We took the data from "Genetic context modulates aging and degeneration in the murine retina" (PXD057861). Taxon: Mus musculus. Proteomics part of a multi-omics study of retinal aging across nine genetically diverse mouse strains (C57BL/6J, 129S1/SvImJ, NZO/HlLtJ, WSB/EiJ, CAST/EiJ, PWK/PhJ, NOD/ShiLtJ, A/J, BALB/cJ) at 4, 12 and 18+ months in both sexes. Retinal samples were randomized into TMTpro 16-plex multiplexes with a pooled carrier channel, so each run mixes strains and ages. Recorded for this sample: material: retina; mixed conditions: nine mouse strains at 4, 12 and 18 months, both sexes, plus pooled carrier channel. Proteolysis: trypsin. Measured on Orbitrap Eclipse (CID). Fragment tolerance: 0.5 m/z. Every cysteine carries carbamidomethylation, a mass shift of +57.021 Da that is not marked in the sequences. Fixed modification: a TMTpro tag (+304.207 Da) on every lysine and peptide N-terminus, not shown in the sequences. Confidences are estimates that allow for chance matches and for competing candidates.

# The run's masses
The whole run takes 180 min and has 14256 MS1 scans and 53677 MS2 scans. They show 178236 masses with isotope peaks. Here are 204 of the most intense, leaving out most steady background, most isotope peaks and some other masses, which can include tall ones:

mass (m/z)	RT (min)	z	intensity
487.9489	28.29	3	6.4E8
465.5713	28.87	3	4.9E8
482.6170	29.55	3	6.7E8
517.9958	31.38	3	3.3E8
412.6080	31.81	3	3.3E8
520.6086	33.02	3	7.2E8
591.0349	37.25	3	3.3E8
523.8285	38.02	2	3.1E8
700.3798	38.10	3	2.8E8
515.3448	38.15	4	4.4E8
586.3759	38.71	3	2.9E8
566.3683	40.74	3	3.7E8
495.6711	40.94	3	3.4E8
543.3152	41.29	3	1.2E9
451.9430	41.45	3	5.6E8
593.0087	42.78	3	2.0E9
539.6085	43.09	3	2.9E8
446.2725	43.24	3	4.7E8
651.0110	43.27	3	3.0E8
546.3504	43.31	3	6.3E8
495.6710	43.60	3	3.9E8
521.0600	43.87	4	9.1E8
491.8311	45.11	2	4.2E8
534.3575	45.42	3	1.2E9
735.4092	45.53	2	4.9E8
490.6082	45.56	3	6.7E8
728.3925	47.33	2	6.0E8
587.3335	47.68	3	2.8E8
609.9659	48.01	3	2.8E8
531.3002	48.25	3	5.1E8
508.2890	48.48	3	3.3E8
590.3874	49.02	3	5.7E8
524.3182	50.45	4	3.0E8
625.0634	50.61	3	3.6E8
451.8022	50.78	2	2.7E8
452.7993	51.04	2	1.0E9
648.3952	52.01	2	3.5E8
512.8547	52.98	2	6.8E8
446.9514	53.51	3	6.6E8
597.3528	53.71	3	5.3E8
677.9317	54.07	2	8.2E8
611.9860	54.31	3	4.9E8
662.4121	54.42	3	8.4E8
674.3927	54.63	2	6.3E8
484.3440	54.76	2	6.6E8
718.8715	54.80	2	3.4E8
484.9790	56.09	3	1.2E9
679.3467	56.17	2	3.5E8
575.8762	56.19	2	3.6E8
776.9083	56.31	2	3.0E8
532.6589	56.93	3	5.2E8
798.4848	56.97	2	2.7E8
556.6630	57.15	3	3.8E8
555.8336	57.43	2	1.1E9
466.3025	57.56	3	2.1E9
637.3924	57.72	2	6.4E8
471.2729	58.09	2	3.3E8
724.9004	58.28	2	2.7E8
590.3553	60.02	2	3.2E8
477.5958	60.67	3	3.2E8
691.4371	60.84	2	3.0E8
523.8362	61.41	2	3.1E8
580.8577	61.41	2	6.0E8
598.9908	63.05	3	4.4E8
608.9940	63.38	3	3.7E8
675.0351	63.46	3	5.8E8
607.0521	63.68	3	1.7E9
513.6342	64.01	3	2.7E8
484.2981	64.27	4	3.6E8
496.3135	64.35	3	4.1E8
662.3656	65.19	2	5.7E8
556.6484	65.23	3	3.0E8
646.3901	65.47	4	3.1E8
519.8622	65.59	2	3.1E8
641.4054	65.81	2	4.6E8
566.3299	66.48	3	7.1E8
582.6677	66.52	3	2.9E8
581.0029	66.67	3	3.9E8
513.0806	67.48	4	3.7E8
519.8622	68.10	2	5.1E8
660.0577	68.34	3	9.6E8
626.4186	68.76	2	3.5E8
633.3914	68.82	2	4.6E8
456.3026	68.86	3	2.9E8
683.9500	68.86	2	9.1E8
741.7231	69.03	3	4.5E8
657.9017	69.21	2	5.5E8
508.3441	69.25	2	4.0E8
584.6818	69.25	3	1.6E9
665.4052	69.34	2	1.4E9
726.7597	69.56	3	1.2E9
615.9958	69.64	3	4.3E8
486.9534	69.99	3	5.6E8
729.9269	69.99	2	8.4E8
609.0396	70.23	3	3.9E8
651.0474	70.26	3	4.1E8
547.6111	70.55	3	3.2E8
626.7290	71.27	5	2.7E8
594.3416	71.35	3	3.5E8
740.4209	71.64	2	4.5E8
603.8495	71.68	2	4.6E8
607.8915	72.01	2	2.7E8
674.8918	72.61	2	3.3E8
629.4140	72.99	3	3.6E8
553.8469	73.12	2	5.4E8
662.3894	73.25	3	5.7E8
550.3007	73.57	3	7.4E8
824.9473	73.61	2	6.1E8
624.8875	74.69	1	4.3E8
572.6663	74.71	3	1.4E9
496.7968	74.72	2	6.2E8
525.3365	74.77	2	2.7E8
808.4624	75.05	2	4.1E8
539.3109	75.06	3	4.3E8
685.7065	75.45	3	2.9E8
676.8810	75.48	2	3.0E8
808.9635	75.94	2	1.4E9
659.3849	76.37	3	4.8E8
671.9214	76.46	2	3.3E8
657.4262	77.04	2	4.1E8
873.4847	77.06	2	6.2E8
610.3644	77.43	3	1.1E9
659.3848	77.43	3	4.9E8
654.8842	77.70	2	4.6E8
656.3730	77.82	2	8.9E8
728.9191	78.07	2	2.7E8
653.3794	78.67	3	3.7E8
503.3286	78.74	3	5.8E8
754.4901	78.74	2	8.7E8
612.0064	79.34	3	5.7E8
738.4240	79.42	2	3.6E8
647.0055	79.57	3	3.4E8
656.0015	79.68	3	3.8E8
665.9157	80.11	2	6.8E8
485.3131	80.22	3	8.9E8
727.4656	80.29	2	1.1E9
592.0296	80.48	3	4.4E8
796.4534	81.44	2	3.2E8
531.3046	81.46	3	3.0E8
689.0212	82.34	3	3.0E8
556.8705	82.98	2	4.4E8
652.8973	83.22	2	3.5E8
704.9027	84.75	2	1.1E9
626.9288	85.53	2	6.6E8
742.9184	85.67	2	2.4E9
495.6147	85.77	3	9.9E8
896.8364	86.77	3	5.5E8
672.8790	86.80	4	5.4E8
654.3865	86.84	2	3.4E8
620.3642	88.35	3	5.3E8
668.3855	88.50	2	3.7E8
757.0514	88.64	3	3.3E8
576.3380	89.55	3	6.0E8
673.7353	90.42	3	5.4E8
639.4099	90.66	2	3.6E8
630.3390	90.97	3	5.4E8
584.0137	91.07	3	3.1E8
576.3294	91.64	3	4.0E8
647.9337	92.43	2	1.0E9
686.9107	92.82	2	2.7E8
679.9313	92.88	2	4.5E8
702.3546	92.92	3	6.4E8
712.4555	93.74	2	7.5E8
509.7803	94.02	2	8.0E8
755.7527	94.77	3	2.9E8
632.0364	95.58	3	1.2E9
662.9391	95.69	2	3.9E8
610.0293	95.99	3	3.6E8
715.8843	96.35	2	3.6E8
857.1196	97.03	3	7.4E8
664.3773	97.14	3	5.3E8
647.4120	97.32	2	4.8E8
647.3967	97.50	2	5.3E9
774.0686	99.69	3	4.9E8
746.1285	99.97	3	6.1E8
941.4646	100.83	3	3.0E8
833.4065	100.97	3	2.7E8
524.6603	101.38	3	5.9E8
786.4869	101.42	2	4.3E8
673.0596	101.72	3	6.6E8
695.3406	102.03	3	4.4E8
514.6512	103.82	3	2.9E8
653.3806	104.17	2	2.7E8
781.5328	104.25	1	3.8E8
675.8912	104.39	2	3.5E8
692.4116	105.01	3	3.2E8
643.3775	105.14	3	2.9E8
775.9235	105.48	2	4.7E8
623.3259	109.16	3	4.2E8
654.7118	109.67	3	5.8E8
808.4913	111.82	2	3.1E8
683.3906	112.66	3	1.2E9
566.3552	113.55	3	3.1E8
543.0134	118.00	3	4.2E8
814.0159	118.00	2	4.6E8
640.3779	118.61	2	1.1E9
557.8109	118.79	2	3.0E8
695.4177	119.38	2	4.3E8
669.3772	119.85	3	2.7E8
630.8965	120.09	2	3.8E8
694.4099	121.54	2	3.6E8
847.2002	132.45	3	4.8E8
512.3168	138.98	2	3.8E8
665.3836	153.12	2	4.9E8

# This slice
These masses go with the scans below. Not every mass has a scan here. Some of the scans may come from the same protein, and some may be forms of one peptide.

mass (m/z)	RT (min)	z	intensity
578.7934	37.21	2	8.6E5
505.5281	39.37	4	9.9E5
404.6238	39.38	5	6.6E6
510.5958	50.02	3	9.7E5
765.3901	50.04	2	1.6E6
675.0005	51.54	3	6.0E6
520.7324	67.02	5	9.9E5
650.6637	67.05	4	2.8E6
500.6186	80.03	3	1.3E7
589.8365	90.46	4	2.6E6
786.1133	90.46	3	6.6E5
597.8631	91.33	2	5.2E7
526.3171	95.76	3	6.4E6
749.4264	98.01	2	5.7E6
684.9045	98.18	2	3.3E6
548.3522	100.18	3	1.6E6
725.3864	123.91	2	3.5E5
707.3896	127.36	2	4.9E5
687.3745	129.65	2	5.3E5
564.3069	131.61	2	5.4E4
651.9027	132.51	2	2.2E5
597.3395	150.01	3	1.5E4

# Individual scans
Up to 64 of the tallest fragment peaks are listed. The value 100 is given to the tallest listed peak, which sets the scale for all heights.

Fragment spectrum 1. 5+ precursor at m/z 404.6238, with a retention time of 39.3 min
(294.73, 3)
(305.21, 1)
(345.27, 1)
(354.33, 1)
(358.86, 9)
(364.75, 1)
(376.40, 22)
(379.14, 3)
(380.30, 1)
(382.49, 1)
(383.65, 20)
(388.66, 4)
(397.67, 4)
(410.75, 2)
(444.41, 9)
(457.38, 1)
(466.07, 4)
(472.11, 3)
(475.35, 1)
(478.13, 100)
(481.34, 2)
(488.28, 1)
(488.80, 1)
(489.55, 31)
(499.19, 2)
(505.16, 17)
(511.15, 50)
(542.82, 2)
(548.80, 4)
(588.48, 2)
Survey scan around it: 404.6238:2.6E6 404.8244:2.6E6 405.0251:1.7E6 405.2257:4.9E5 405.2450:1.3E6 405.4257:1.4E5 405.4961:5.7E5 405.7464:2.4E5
Best hit: ALVTTHHLMVHGNER 98%
Protein: Clathrin coat assembly protein AP180 (Snap91, Q61548)
Ions assigned: 478.13 = y(12)^3+ or y(8)^2+; 511.15 = y(13)^3+; 489.55 = b(2); 376.40 = b(1); 505.16 = y(13)-H2O^3+; 444.41 = y(11)^3+; 588.48 = b(3)

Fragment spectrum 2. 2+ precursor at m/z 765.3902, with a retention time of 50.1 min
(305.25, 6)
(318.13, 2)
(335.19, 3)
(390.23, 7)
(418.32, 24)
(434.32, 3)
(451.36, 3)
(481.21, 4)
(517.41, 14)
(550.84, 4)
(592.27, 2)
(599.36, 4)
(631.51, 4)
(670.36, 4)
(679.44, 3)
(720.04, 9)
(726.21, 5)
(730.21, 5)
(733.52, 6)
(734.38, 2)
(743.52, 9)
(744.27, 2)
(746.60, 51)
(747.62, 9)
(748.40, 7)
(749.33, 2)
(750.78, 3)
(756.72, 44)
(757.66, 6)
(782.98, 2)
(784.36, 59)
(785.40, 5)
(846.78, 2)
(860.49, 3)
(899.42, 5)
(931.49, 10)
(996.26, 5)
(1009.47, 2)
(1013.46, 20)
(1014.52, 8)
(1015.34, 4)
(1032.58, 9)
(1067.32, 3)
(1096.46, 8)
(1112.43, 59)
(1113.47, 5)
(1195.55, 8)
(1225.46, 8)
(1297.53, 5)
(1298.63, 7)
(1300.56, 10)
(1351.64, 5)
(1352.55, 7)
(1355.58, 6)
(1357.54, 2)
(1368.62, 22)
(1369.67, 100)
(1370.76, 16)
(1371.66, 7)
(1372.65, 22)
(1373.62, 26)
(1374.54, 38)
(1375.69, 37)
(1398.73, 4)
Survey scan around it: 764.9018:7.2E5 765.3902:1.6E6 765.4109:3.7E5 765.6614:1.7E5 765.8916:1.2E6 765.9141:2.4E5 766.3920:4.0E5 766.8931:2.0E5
Best hit: IVNDNATYCR 99%
Protein: Nucleolar protein 56 (Nop56, Q9D6Z1)
Ions assigned: 784.36 = y(6); 1112.43 = y(9); 746.60 = b(4); 756.72 = precursor-H2O^2+; 418.32 = b(1); 1013.46 = y(8); 517.41 = b(2); 931.49 = b(6); 747.62 = b(4) 13C; 1032.58 = b(7); 1014.52 = y(8) 13C; 1195.55 = b(8); 390.23 = a(1); 1355.58 = b(9); 899.42 = y(7); 1113.47 = y(9) 13C; 785.40 = y(6) 13C; 670.36 = y(5); 631.51 = b(3); 481.21 = y(3)-NH3; 599.36 = y(4); 860.49 = b(5); 335.19 = y(2); 318.13 = y(2)-NH3

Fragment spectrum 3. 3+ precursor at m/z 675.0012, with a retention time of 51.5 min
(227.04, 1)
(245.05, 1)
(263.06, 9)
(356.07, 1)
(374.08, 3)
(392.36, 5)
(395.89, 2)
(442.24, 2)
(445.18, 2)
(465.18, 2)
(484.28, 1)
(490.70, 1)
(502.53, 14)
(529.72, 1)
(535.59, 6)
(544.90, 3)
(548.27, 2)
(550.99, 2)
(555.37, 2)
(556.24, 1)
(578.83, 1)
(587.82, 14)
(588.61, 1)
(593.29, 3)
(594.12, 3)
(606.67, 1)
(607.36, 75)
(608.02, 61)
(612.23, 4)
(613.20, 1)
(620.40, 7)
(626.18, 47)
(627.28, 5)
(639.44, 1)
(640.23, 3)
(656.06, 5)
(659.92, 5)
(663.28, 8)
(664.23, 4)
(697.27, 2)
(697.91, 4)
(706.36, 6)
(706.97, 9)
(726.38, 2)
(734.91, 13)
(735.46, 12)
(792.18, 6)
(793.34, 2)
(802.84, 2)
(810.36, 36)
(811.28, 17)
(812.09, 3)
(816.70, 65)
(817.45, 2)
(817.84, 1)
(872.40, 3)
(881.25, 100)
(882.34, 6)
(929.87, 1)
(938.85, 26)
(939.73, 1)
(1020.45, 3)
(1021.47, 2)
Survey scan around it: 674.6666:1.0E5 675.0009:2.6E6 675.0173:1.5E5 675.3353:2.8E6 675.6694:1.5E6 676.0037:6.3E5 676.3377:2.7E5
Best hit: HNPHVNPLPTGYEDE 99%
Protein: Cytochrome c oxidase subunit 6A1, mitochondrial (Cox6a1, P43024)
Ions assigned: 881.25 = b(13)^2+; 607.36 = b(8)^2+; 816.70 = b(12)^2+; 626.18 = b(14)^3+; 810.36 = y(7); 938.85 = b(14)^2+; 811.28 = y(7) 13C; 502.53 = b(6)^2+; 587.82 = b(13)^3+; 263.06 = y(2); 706.36 = b(10)^2+; 392.36 = y(3); 656.06 = b(9)^2+; 612.23 = y(5); 1020.45 = y(9); 374.08 = y(3)-H2O; 550.99 = b(7)^2+; 1021.47 = y(9) 13C; 613.20 = y(5) 13C

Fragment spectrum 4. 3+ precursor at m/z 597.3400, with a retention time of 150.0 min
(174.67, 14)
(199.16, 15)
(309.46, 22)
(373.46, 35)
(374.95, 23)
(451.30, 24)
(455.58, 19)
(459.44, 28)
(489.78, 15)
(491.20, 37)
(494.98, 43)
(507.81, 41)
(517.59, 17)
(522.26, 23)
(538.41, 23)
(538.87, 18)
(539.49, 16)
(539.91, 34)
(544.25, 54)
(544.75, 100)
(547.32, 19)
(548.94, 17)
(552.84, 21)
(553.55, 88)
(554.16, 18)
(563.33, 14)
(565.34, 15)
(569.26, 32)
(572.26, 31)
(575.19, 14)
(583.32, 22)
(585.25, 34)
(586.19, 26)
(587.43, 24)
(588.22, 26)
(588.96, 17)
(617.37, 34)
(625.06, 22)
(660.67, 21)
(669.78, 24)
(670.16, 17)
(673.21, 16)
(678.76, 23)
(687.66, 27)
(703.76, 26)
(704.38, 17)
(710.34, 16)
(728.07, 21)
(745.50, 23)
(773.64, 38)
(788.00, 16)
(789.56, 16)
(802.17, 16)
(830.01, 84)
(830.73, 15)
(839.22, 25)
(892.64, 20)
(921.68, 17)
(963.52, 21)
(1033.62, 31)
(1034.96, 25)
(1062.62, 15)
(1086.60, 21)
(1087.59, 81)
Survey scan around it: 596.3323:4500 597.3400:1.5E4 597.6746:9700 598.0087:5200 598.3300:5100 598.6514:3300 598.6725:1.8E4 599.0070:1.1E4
Best hit: QALQGDAVPVFDLL 75%
Protein: 6-phosphogluconolactonase (Pgls, Q9CQ60), if the peptide is right
Ions assigned: 544.75 = b(8)^2+; 830.01 = b(13)^2+; 1087.59 = b(8); 494.98 = b(7)^2+; 773.64 = b(12)^2+; 617.37 = b(3); 745.50 = b(4)

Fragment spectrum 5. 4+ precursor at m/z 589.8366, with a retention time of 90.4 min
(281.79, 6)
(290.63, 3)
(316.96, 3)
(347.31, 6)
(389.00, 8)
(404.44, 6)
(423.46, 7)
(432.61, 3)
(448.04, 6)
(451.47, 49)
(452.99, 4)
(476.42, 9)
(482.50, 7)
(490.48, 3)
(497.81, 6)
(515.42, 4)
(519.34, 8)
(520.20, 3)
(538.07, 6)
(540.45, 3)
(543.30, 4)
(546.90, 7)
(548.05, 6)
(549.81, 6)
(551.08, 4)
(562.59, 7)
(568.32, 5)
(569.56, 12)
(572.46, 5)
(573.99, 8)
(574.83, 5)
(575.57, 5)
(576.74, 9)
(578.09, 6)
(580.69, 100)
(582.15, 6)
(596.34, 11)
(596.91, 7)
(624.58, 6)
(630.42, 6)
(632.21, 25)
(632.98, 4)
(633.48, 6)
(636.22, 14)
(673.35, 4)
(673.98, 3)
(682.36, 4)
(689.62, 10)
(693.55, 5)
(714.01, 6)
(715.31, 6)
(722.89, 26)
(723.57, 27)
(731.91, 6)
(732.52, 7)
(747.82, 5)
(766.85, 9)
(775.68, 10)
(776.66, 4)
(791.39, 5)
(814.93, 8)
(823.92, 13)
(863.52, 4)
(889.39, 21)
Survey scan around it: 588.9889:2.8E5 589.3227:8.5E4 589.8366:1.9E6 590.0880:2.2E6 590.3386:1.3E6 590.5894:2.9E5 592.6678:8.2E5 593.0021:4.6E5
Best hit: TLLGSSDNVATVSNIEK 99%
Protein: Soluble lamin-associated protein of 75 kDa (Fam169a, Q5XG69)
Ions assigned: 580.69 = y(2); 451.47 = y(1); 632.21 = b(10)^2+; 889.39 = b(15)^2+; 596.34 = b(9)^2+; 689.62 = b(4); 775.68 = b(13)^2+; 519.34 = b(2); 693.55 = y(3); 520.20 = b(2) 13C

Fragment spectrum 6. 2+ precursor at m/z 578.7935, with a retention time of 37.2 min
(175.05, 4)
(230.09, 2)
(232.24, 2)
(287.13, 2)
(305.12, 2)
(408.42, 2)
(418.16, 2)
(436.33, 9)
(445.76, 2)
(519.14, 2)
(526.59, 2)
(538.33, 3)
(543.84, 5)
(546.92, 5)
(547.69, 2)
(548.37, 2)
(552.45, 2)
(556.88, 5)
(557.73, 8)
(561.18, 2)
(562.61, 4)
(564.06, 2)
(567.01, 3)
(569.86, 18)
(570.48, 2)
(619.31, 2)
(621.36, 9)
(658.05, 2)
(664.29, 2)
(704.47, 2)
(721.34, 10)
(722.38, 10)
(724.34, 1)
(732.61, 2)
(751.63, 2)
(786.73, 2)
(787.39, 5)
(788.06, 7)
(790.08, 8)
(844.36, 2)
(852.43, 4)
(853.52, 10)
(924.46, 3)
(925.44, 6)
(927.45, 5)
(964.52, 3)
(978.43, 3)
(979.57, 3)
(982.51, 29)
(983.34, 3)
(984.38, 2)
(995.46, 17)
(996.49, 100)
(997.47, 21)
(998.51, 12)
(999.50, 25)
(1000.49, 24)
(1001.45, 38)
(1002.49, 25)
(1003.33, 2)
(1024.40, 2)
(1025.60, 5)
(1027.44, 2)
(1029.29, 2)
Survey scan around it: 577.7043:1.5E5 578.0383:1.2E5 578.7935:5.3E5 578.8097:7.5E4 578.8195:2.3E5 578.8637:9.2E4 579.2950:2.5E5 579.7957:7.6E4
Best hit: MGQTMER 85%
Protein: Heterogeneous nuclear ribonucleoprotein M (Hnrnpm, Q9D0E1)
Ions assigned: 982.51 = b(6); 569.86 = precursor-H2O^2+; 722.38 = b(4); 721.34 = y(6); 853.52 = b(5); 436.33 = b(1); 621.36 = b(3); 175.05 = y(1); 983.34 = b(6) 13C; 964.52 = b(6)-H2O; 418.16 = y(3)-NH3

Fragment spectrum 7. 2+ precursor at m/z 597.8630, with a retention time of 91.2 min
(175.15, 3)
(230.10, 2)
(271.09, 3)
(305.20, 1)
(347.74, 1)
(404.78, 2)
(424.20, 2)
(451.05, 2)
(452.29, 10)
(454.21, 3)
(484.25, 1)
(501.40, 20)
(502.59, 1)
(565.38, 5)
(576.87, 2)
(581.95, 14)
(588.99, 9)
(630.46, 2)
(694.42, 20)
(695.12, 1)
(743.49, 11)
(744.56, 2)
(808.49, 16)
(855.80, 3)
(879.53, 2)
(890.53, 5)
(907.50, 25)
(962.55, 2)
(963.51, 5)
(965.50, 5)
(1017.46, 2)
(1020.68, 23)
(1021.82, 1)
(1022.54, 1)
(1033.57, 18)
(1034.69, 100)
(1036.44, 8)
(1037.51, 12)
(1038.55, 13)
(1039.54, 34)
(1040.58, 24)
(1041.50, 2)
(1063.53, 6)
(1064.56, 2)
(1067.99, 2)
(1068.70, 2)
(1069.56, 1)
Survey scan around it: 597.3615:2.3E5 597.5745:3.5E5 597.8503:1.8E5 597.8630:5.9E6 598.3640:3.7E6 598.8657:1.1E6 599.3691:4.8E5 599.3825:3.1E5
Best hit: FLQDVLR 98%
Protein: DBF4-type zinc finger-containing protein 2 homolog (Zdbf2, Q5SS00)
Ions assigned: 907.50 = b(5); 1020.68 = b(6); 808.49 = b(4); 743.49 = y(6); 452.29 = b(1); 588.99 = precursor-H2O^2+; 565.38 = b(2); 890.53 = b(5)-NH3; 175.15 = y(1); 424.20 = a(1); 879.53 = a(5); 744.56 = y(6) 13C; 1021.82 = b(6) 13C

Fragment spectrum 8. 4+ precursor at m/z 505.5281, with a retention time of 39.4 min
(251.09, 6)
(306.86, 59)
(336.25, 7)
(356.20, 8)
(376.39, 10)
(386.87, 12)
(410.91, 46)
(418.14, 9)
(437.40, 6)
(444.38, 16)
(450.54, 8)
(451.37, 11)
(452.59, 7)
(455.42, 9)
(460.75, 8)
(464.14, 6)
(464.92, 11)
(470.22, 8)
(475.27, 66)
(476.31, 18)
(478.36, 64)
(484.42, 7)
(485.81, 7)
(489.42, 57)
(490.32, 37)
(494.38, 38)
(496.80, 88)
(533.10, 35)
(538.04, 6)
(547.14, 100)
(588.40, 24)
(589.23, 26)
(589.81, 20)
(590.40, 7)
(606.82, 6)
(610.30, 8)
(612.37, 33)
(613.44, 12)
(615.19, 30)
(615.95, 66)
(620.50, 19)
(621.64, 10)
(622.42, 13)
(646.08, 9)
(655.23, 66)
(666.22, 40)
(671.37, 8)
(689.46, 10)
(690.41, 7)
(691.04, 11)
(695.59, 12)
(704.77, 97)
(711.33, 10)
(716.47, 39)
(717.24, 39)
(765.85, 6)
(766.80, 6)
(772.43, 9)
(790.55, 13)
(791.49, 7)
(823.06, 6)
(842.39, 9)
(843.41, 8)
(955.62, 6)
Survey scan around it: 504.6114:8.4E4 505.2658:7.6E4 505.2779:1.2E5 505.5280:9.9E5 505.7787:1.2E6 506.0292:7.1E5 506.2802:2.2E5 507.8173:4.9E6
Same neutral mass as scan 1, in a different charge state and at about the same time. Recurring here: that scan's b(1), b(2), b(3) and y(11)^3+.
Best hit: ALVTTHHLMVHGNER 99%
Protein: Clathrin coat assembly protein AP180 (Snap91, Q61548)
Ions assigned: 547.14 = y(9)^2+; 704.77 = b(10)^2+; 655.23 = b(9)^2+; 475.27 = y(4); 478.36 = y(8)^2+; 306.86 = y(5)^2+; 489.42 = b(2); 410.91 = y(10)^3+; 666.22 = y(11)^2+; 716.47 = y(12)^2+; 533.10 = b(7)^2+; 612.37 = y(5); 615.19 = y(10)^2+; 588.40 = b(3); 589.81 = b(8)^2+; 476.31 = y(4) 13C; 444.38 = y(11)^3+; 790.55 = b(5); 613.44 = y(5) 13C; 695.59 = b(10)-H2O^2+; 711.33 = y(6); 376.39 = b(1); 689.46 = b(4); 842.39 = y(7); 646.08 = b(9)-H2O^2+; 418.14 = y(3); 791.49 = b(5) 13C; 955.62 = y(8); 765.85 = y(13)^2+

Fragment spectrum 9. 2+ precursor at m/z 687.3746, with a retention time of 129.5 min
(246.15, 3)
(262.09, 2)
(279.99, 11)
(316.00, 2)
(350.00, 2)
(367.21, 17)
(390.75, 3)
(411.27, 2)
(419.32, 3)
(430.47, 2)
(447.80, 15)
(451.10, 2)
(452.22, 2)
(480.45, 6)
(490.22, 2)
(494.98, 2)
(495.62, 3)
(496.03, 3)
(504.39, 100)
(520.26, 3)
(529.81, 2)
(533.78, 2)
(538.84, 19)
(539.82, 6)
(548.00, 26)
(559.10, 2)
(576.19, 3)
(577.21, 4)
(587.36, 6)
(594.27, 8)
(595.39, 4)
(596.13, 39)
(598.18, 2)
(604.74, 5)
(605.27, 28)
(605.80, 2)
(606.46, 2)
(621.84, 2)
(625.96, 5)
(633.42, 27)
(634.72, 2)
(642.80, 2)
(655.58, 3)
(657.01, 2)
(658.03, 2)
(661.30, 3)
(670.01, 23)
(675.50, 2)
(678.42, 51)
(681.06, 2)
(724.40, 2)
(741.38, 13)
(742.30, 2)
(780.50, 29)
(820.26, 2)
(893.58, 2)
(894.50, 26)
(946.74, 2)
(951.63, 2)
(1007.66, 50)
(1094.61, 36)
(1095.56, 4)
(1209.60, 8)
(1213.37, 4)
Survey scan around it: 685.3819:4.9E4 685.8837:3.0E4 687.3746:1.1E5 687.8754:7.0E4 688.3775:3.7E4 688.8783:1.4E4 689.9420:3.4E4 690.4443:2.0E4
Best hit: NTLFNLSNF 99%
Protein: Clathrin coat assembly protein AP180 (Snap91, Q61548) (or a close relative)
Ions assigned: 678.42 = precursor-H2O^2+; 1007.66 = b(6); 1094.61 = b(7); 780.50 = b(4); 605.27 = a(3); 633.42 = b(3); 894.50 = b(5); 367.21 = y(3); 741.38 = y(6); 279.99 = y(2); 594.27 = y(5); 577.21 = y(5)-NH3; 595.39 = y(5) 13C; 1095.56 = b(7) 13C; 520.26 = b(2); 419.32 = b(1); 262.09 = y(2)-H2O; 742.30 = y(6) 13C; 724.40 = y(6)-NH3

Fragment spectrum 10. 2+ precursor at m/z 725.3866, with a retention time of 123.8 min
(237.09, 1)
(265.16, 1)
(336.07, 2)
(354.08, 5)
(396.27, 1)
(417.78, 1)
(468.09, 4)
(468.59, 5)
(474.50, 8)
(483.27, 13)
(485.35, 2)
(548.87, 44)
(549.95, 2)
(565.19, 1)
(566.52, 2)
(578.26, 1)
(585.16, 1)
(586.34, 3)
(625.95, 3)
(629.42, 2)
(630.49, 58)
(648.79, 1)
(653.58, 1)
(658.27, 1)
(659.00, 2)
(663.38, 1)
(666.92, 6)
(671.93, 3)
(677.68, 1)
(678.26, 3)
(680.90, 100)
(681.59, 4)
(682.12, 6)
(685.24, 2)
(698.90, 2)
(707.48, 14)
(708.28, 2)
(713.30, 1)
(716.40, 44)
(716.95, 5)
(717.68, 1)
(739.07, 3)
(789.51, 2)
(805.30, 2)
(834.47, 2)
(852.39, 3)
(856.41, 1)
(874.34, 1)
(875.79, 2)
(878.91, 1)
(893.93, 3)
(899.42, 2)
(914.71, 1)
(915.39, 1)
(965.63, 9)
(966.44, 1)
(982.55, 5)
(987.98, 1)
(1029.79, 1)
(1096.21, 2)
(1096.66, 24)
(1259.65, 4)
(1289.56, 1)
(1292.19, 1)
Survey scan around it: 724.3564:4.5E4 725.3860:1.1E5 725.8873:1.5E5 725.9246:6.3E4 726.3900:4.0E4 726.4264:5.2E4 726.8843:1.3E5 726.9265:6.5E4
Best hit: YPLSSLMYTA 99%
Protein: Soluble lamin-associated protein of 75 kDa (Fam169a, Q5XG69)
Ions assigned: 716.40 = precursor-H2O^2+; 1096.66 = b(7); 965.63 = b(6); 982.55 = y(9); 354.08 = y(3); 1259.65 = b(8); 678.26 = b(3); 852.39 = b(5); 966.44 = b(6) 13C

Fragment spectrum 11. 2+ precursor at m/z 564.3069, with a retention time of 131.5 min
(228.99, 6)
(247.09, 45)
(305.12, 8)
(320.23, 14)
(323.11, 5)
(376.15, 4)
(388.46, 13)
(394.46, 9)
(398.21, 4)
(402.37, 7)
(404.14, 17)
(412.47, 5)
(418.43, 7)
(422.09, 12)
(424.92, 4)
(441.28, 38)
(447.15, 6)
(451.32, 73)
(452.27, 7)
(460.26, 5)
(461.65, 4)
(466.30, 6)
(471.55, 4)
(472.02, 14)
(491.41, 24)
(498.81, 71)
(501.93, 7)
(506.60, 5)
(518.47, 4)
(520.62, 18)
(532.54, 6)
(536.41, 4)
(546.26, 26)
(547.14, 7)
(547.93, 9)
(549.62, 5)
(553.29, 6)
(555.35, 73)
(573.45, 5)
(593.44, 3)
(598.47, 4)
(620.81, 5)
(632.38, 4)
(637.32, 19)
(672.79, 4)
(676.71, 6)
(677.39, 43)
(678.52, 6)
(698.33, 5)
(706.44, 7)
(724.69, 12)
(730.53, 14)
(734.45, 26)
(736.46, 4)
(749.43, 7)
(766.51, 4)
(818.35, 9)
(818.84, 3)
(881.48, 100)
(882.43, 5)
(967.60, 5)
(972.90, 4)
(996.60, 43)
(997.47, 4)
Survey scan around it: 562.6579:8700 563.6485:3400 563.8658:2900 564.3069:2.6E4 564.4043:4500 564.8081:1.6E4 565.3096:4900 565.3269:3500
Best hit: VSWGFDL 99%
Protein: Serum paraoxonase/arylesterase 2 (Pon2, Q62086)
Ions assigned: 881.48 = b(5); 451.32 = y(4); 555.35 = precursor-H2O^2+; 247.09 = y(2); 996.60 = b(6); 677.39 = b(3); 734.45 = b(4); 491.41 = b(2); 637.32 = y(5); 404.14 = b(1); 394.46 = y(3); 452.27 = y(4) 13C; 678.52 = b(3) 13C; 882.43 = b(5) 13C; 997.47 = b(6) 13C

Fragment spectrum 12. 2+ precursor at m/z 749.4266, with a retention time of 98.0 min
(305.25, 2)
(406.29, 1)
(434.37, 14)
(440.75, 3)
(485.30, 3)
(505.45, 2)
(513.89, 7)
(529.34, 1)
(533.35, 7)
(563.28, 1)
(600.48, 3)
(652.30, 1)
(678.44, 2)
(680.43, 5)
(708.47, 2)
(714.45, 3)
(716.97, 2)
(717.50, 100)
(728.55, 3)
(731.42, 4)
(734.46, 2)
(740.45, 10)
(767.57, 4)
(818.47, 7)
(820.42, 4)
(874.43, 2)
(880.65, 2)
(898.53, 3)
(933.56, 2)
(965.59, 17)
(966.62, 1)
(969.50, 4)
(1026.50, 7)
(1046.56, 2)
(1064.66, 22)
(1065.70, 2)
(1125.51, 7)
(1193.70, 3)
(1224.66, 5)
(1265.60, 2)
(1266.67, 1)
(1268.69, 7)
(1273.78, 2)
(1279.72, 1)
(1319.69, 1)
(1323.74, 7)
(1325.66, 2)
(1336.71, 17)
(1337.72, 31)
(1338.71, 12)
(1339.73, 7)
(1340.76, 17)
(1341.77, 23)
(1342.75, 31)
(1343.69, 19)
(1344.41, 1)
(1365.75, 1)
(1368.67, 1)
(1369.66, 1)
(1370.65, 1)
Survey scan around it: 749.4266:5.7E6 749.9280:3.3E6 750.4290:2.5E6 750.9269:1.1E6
Best hit: EVFSMAGVVVR 99%
Protein: Heterogeneous nuclear ribonucleoprotein M (Hnrnpm, Q9D0E1)
Ions assigned: 1064.66 = y(10); 965.59 = y(9); 434.37 = b(1); 740.45 = precursor-H2O^2+; 1323.74 = b(10); 533.35 = b(2); 1026.50 = b(7); 818.47 = y(8); 1125.51 = b(8); 1224.66 = b(9); 680.43 = b(3); 731.42 = y(7); 969.50 = b(6); 767.57 = b(4); 714.45 = y(7)-NH3; 898.53 = b(5); 600.48 = y(6); 1065.70 = y(10) 13C; 966.62 = y(9) 13C; 406.29 = a(1)

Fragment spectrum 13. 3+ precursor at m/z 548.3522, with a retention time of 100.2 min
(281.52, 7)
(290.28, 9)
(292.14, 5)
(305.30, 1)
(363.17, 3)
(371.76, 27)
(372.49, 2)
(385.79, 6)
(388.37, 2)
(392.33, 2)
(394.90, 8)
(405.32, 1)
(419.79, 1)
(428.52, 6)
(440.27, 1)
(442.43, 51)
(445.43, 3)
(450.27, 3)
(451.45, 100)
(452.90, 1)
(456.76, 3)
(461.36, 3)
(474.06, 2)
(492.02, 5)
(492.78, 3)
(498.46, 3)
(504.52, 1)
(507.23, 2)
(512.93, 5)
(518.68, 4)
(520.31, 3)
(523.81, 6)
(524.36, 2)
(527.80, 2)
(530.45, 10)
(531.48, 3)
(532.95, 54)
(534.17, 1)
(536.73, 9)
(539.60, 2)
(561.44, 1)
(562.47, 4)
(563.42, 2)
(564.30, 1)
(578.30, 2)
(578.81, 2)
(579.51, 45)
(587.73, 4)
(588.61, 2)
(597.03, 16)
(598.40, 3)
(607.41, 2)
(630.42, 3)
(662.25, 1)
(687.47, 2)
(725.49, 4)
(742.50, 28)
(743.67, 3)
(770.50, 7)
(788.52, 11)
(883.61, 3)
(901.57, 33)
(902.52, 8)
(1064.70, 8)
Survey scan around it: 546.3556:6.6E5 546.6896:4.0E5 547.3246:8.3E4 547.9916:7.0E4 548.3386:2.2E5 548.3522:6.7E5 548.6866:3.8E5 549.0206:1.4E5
Best hit: LLVGTLYQK 99%
Protein: Serum paraoxonase/arylesterase 2 (Pon2, Q62086)
Ions assigned: 451.45 = y(1) or b(6)^2+; 532.95 = b(7)^2+; 442.43 = b(6)-H2O^2+; 579.51 = y(2); 901.57 = b(6); 742.50 = y(3); 371.76 = y(3)^2+; 597.03 = b(8)^2+; 788.52 = b(5); 290.28 = y(2)^2+; 394.90 = b(5)^2+; 902.52 = b(6) 13C; 1064.70 = b(7); 770.50 = b(5)-H2O; 428.52 = y(4)^2+; 562.47 = y(2)-NH3; 725.49 = y(3)-NH3; 630.42 = b(3); 743.67 = y(3) 13C; 883.61 = b(6)-H2O; 563.42 = y(2)-NH3 13C; 687.47 = b(4)

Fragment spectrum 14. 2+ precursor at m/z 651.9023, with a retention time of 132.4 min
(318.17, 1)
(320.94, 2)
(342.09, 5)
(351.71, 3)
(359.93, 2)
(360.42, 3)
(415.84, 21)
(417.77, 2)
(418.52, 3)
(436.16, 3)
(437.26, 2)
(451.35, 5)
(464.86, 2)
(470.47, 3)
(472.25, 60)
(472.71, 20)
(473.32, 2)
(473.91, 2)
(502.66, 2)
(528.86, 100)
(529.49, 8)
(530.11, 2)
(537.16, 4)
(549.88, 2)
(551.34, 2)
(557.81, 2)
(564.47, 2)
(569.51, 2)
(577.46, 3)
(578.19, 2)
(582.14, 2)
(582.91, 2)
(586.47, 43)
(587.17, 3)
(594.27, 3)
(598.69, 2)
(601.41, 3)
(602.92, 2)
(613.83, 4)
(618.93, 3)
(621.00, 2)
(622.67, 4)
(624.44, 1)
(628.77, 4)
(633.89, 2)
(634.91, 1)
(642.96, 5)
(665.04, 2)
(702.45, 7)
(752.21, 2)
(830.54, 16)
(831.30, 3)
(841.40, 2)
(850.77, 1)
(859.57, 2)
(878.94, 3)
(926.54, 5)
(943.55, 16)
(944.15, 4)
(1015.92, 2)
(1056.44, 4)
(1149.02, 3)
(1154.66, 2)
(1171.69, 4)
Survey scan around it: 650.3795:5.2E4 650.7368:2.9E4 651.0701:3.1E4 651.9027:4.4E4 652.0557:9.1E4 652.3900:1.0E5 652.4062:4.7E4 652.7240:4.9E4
Best hit: LANVQLLDI 99%
Protein: Platelet-activating factor acetylhydrolase IB subunit alpha2 (Pafah1b2, Q61206)
Ions assigned: 586.47 = b(3)-NH3; 943.55 = b(6); 830.54 = b(5); 702.45 = b(4); 926.54 = b(6)-NH3; 642.96 = precursor-H2O^2+; 1171.69 = b(8); 601.41 = y(5)

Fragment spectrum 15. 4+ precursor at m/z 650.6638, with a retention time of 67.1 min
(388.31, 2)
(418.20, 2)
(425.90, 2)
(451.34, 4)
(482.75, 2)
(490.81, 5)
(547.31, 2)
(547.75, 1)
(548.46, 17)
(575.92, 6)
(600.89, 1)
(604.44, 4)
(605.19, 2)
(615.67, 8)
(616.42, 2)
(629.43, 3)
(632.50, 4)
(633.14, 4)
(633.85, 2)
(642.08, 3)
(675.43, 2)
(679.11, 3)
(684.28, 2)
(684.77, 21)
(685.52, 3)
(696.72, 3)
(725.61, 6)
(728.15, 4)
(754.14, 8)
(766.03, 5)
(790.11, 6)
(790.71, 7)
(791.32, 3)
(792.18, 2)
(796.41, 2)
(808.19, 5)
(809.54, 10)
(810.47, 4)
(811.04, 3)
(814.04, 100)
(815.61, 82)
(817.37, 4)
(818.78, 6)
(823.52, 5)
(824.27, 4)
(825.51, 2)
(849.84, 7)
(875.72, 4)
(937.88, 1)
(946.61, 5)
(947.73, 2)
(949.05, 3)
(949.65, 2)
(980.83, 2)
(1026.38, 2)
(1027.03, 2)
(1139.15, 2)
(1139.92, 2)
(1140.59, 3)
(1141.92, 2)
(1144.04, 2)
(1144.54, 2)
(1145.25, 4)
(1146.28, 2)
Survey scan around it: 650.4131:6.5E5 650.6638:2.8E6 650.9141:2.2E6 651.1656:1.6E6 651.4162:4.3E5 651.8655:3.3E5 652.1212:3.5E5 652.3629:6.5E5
Best hit: LKNGELENIKPK 99%
Protein: Platelet-activating factor acetylhydrolase IB subunit alpha2 (Pafah1b2, Q61206)
Ions assigned: 684.77 = b(10)^3+; 548.46 = y(2); 809.54 = y(9)-H2O^2+; 754.14 = b(8)^2+; 790.11 = y(8)^2+; 725.61 = y(7)^2+; 946.61 = b(3)-H2O; 451.34 = y(1); 875.72 = y(10)^2+; 632.50 = b(6)^2+; 947.73 = b(3)-H2O 13C

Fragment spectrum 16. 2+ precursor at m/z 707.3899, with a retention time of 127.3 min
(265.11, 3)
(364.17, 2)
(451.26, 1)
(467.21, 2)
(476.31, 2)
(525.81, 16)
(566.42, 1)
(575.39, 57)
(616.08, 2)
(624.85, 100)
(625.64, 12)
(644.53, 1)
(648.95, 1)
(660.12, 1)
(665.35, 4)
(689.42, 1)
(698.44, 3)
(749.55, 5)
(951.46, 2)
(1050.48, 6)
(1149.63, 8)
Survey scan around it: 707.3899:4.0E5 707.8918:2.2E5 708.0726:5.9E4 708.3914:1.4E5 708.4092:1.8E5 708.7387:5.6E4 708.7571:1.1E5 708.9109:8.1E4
Best hit: ATNSSWVVVF 90%
Protein: Clathrin coat assembly protein AP180 (Snap91, Q61548)
Ions assigned: 1149.63 = b(8); 1050.48 = b(7); 698.44 = precursor-H2O^2+; 265.11 = y(2); 951.46 = b(6); 364.17 = y(3)

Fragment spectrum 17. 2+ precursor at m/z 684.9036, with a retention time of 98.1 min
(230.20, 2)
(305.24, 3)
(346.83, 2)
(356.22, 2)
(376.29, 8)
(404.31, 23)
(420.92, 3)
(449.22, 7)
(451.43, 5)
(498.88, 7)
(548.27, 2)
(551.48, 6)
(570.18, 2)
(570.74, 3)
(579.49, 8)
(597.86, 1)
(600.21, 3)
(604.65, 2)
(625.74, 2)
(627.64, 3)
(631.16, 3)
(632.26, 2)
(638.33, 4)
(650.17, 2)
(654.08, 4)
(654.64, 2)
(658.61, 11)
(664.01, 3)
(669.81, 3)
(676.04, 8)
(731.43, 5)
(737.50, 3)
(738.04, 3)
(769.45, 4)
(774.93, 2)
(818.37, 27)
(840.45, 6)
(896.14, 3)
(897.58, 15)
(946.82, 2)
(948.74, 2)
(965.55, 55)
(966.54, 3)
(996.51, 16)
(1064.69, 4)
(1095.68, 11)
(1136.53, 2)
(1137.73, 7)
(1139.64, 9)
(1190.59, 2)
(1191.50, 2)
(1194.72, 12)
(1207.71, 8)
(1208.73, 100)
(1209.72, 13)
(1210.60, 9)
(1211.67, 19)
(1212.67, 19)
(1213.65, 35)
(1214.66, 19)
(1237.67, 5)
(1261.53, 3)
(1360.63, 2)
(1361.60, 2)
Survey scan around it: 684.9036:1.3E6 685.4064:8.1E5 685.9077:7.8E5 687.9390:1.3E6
Against scan 12, this peptide measures about 129.05 Da lighter. Shared peaks include scan 12's y(7), y(8) and y(9). Moved by the same mass: scan 12's b(2) to 404.31 (b(1) here), b(3) to 551.48 (b(2) here), b(4) to 638.33 (b(3) here), b(5) to 769.45 (b(4) here), b(6) to 840.45 (b(5) here).
Best hit: VFSMAGVVVR 99%
Protein: Heterogeneous nuclear ribonucleoprotein M (Hnrnpm, Q9D0E1)
Ions assigned: 965.55 = y(9); 818.37 = y(8); 404.31 = b(1); 996.51 = b(7); 897.58 = b(6); 1194.72 = b(9); 1095.68 = b(8); 676.04 = precursor-H2O^2+; 376.29 = a(1); 551.48 = b(2); 840.45 = b(5); 731.43 = y(7); 638.33 = b(3); 769.45 = b(4); 966.54 = y(9) 13C

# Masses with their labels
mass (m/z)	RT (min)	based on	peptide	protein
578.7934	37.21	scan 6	MGQTMER	Hnrnpm
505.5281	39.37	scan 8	ALVTTHHLMVHGNER	Snap91
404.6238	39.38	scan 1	ALVTTHHLMVHGNER	Snap91
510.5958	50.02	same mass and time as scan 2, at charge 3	IVNDNATYCR	Nop56
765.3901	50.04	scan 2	IVNDNATYCR	Nop56
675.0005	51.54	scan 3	HNPHVNPLPTGYEDE	Cox6a1
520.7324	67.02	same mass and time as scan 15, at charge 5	LKNGELENIKPK	Pafah1b2
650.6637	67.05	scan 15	LKNGELENIKPK	Pafah1b2
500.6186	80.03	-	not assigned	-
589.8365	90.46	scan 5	TLLGSSDNVATVSNIEK	Fam169a
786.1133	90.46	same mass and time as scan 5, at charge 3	TLLGSSDNVATVSNIEK	Fam169a
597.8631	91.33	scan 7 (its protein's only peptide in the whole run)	FLQDVLR	Zdbf2 (rests on one peptide)
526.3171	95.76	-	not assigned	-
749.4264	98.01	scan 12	EVFSMAGVVVR	Hnrnpm
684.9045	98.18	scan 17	VFSMAGVVVR	Hnrnpm
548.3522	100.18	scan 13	LLVGTLYQK	Pon2
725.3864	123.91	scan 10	YPLSSLMYTA	Fam169a
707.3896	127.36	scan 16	ATNSSWVVVF	Snap91
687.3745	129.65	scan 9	NTLFNLSNF	Snap91 (or a close relative)
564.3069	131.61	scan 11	VSWGFDL	Pon2
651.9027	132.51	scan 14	LANVQLLDI	Pafah1b2
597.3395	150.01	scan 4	QALQGDAVPVFDLL (uncertain)	Pgls, if the peptide is right

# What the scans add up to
- Scans 1, 8, 9 and 16: 3 peptides of Clathrin coat assembly protein AP180 (Snap91, Q61548). These scans cover residues 67-76, 78-92 and 101-109 of its 901 residues. 1 of the peptides could also come from a close relative.
- Scans 5 and 10: 2 peptides of Soluble lamin-associated protein of 75 kDa (Fam169a, Q5XG69). These scans cover residues 215-224 and 519-535 of its 665 residues.
- Scans 6, 12 and 17: 3 peptides of Heterogeneous nuclear ribonucleoprotein M (Hnrnpm, Q9D0E1). These scans cover residues 221-231 and 471-477 of its 729 residues.
- Scans 11 and 13: 2 peptides of Serum paraoxonase/arylesterase 2 (Pon2, Q62086). These scans cover residues 102-108 and 340-348 of its 354 residues.
- Scans 14 and 15: 2 peptides of Platelet-activating factor acetylhydrolase IB subunit alpha2 (Pafah1b2, Q61206). These scans cover residues 85-96 and 167-175 of its 229 residues.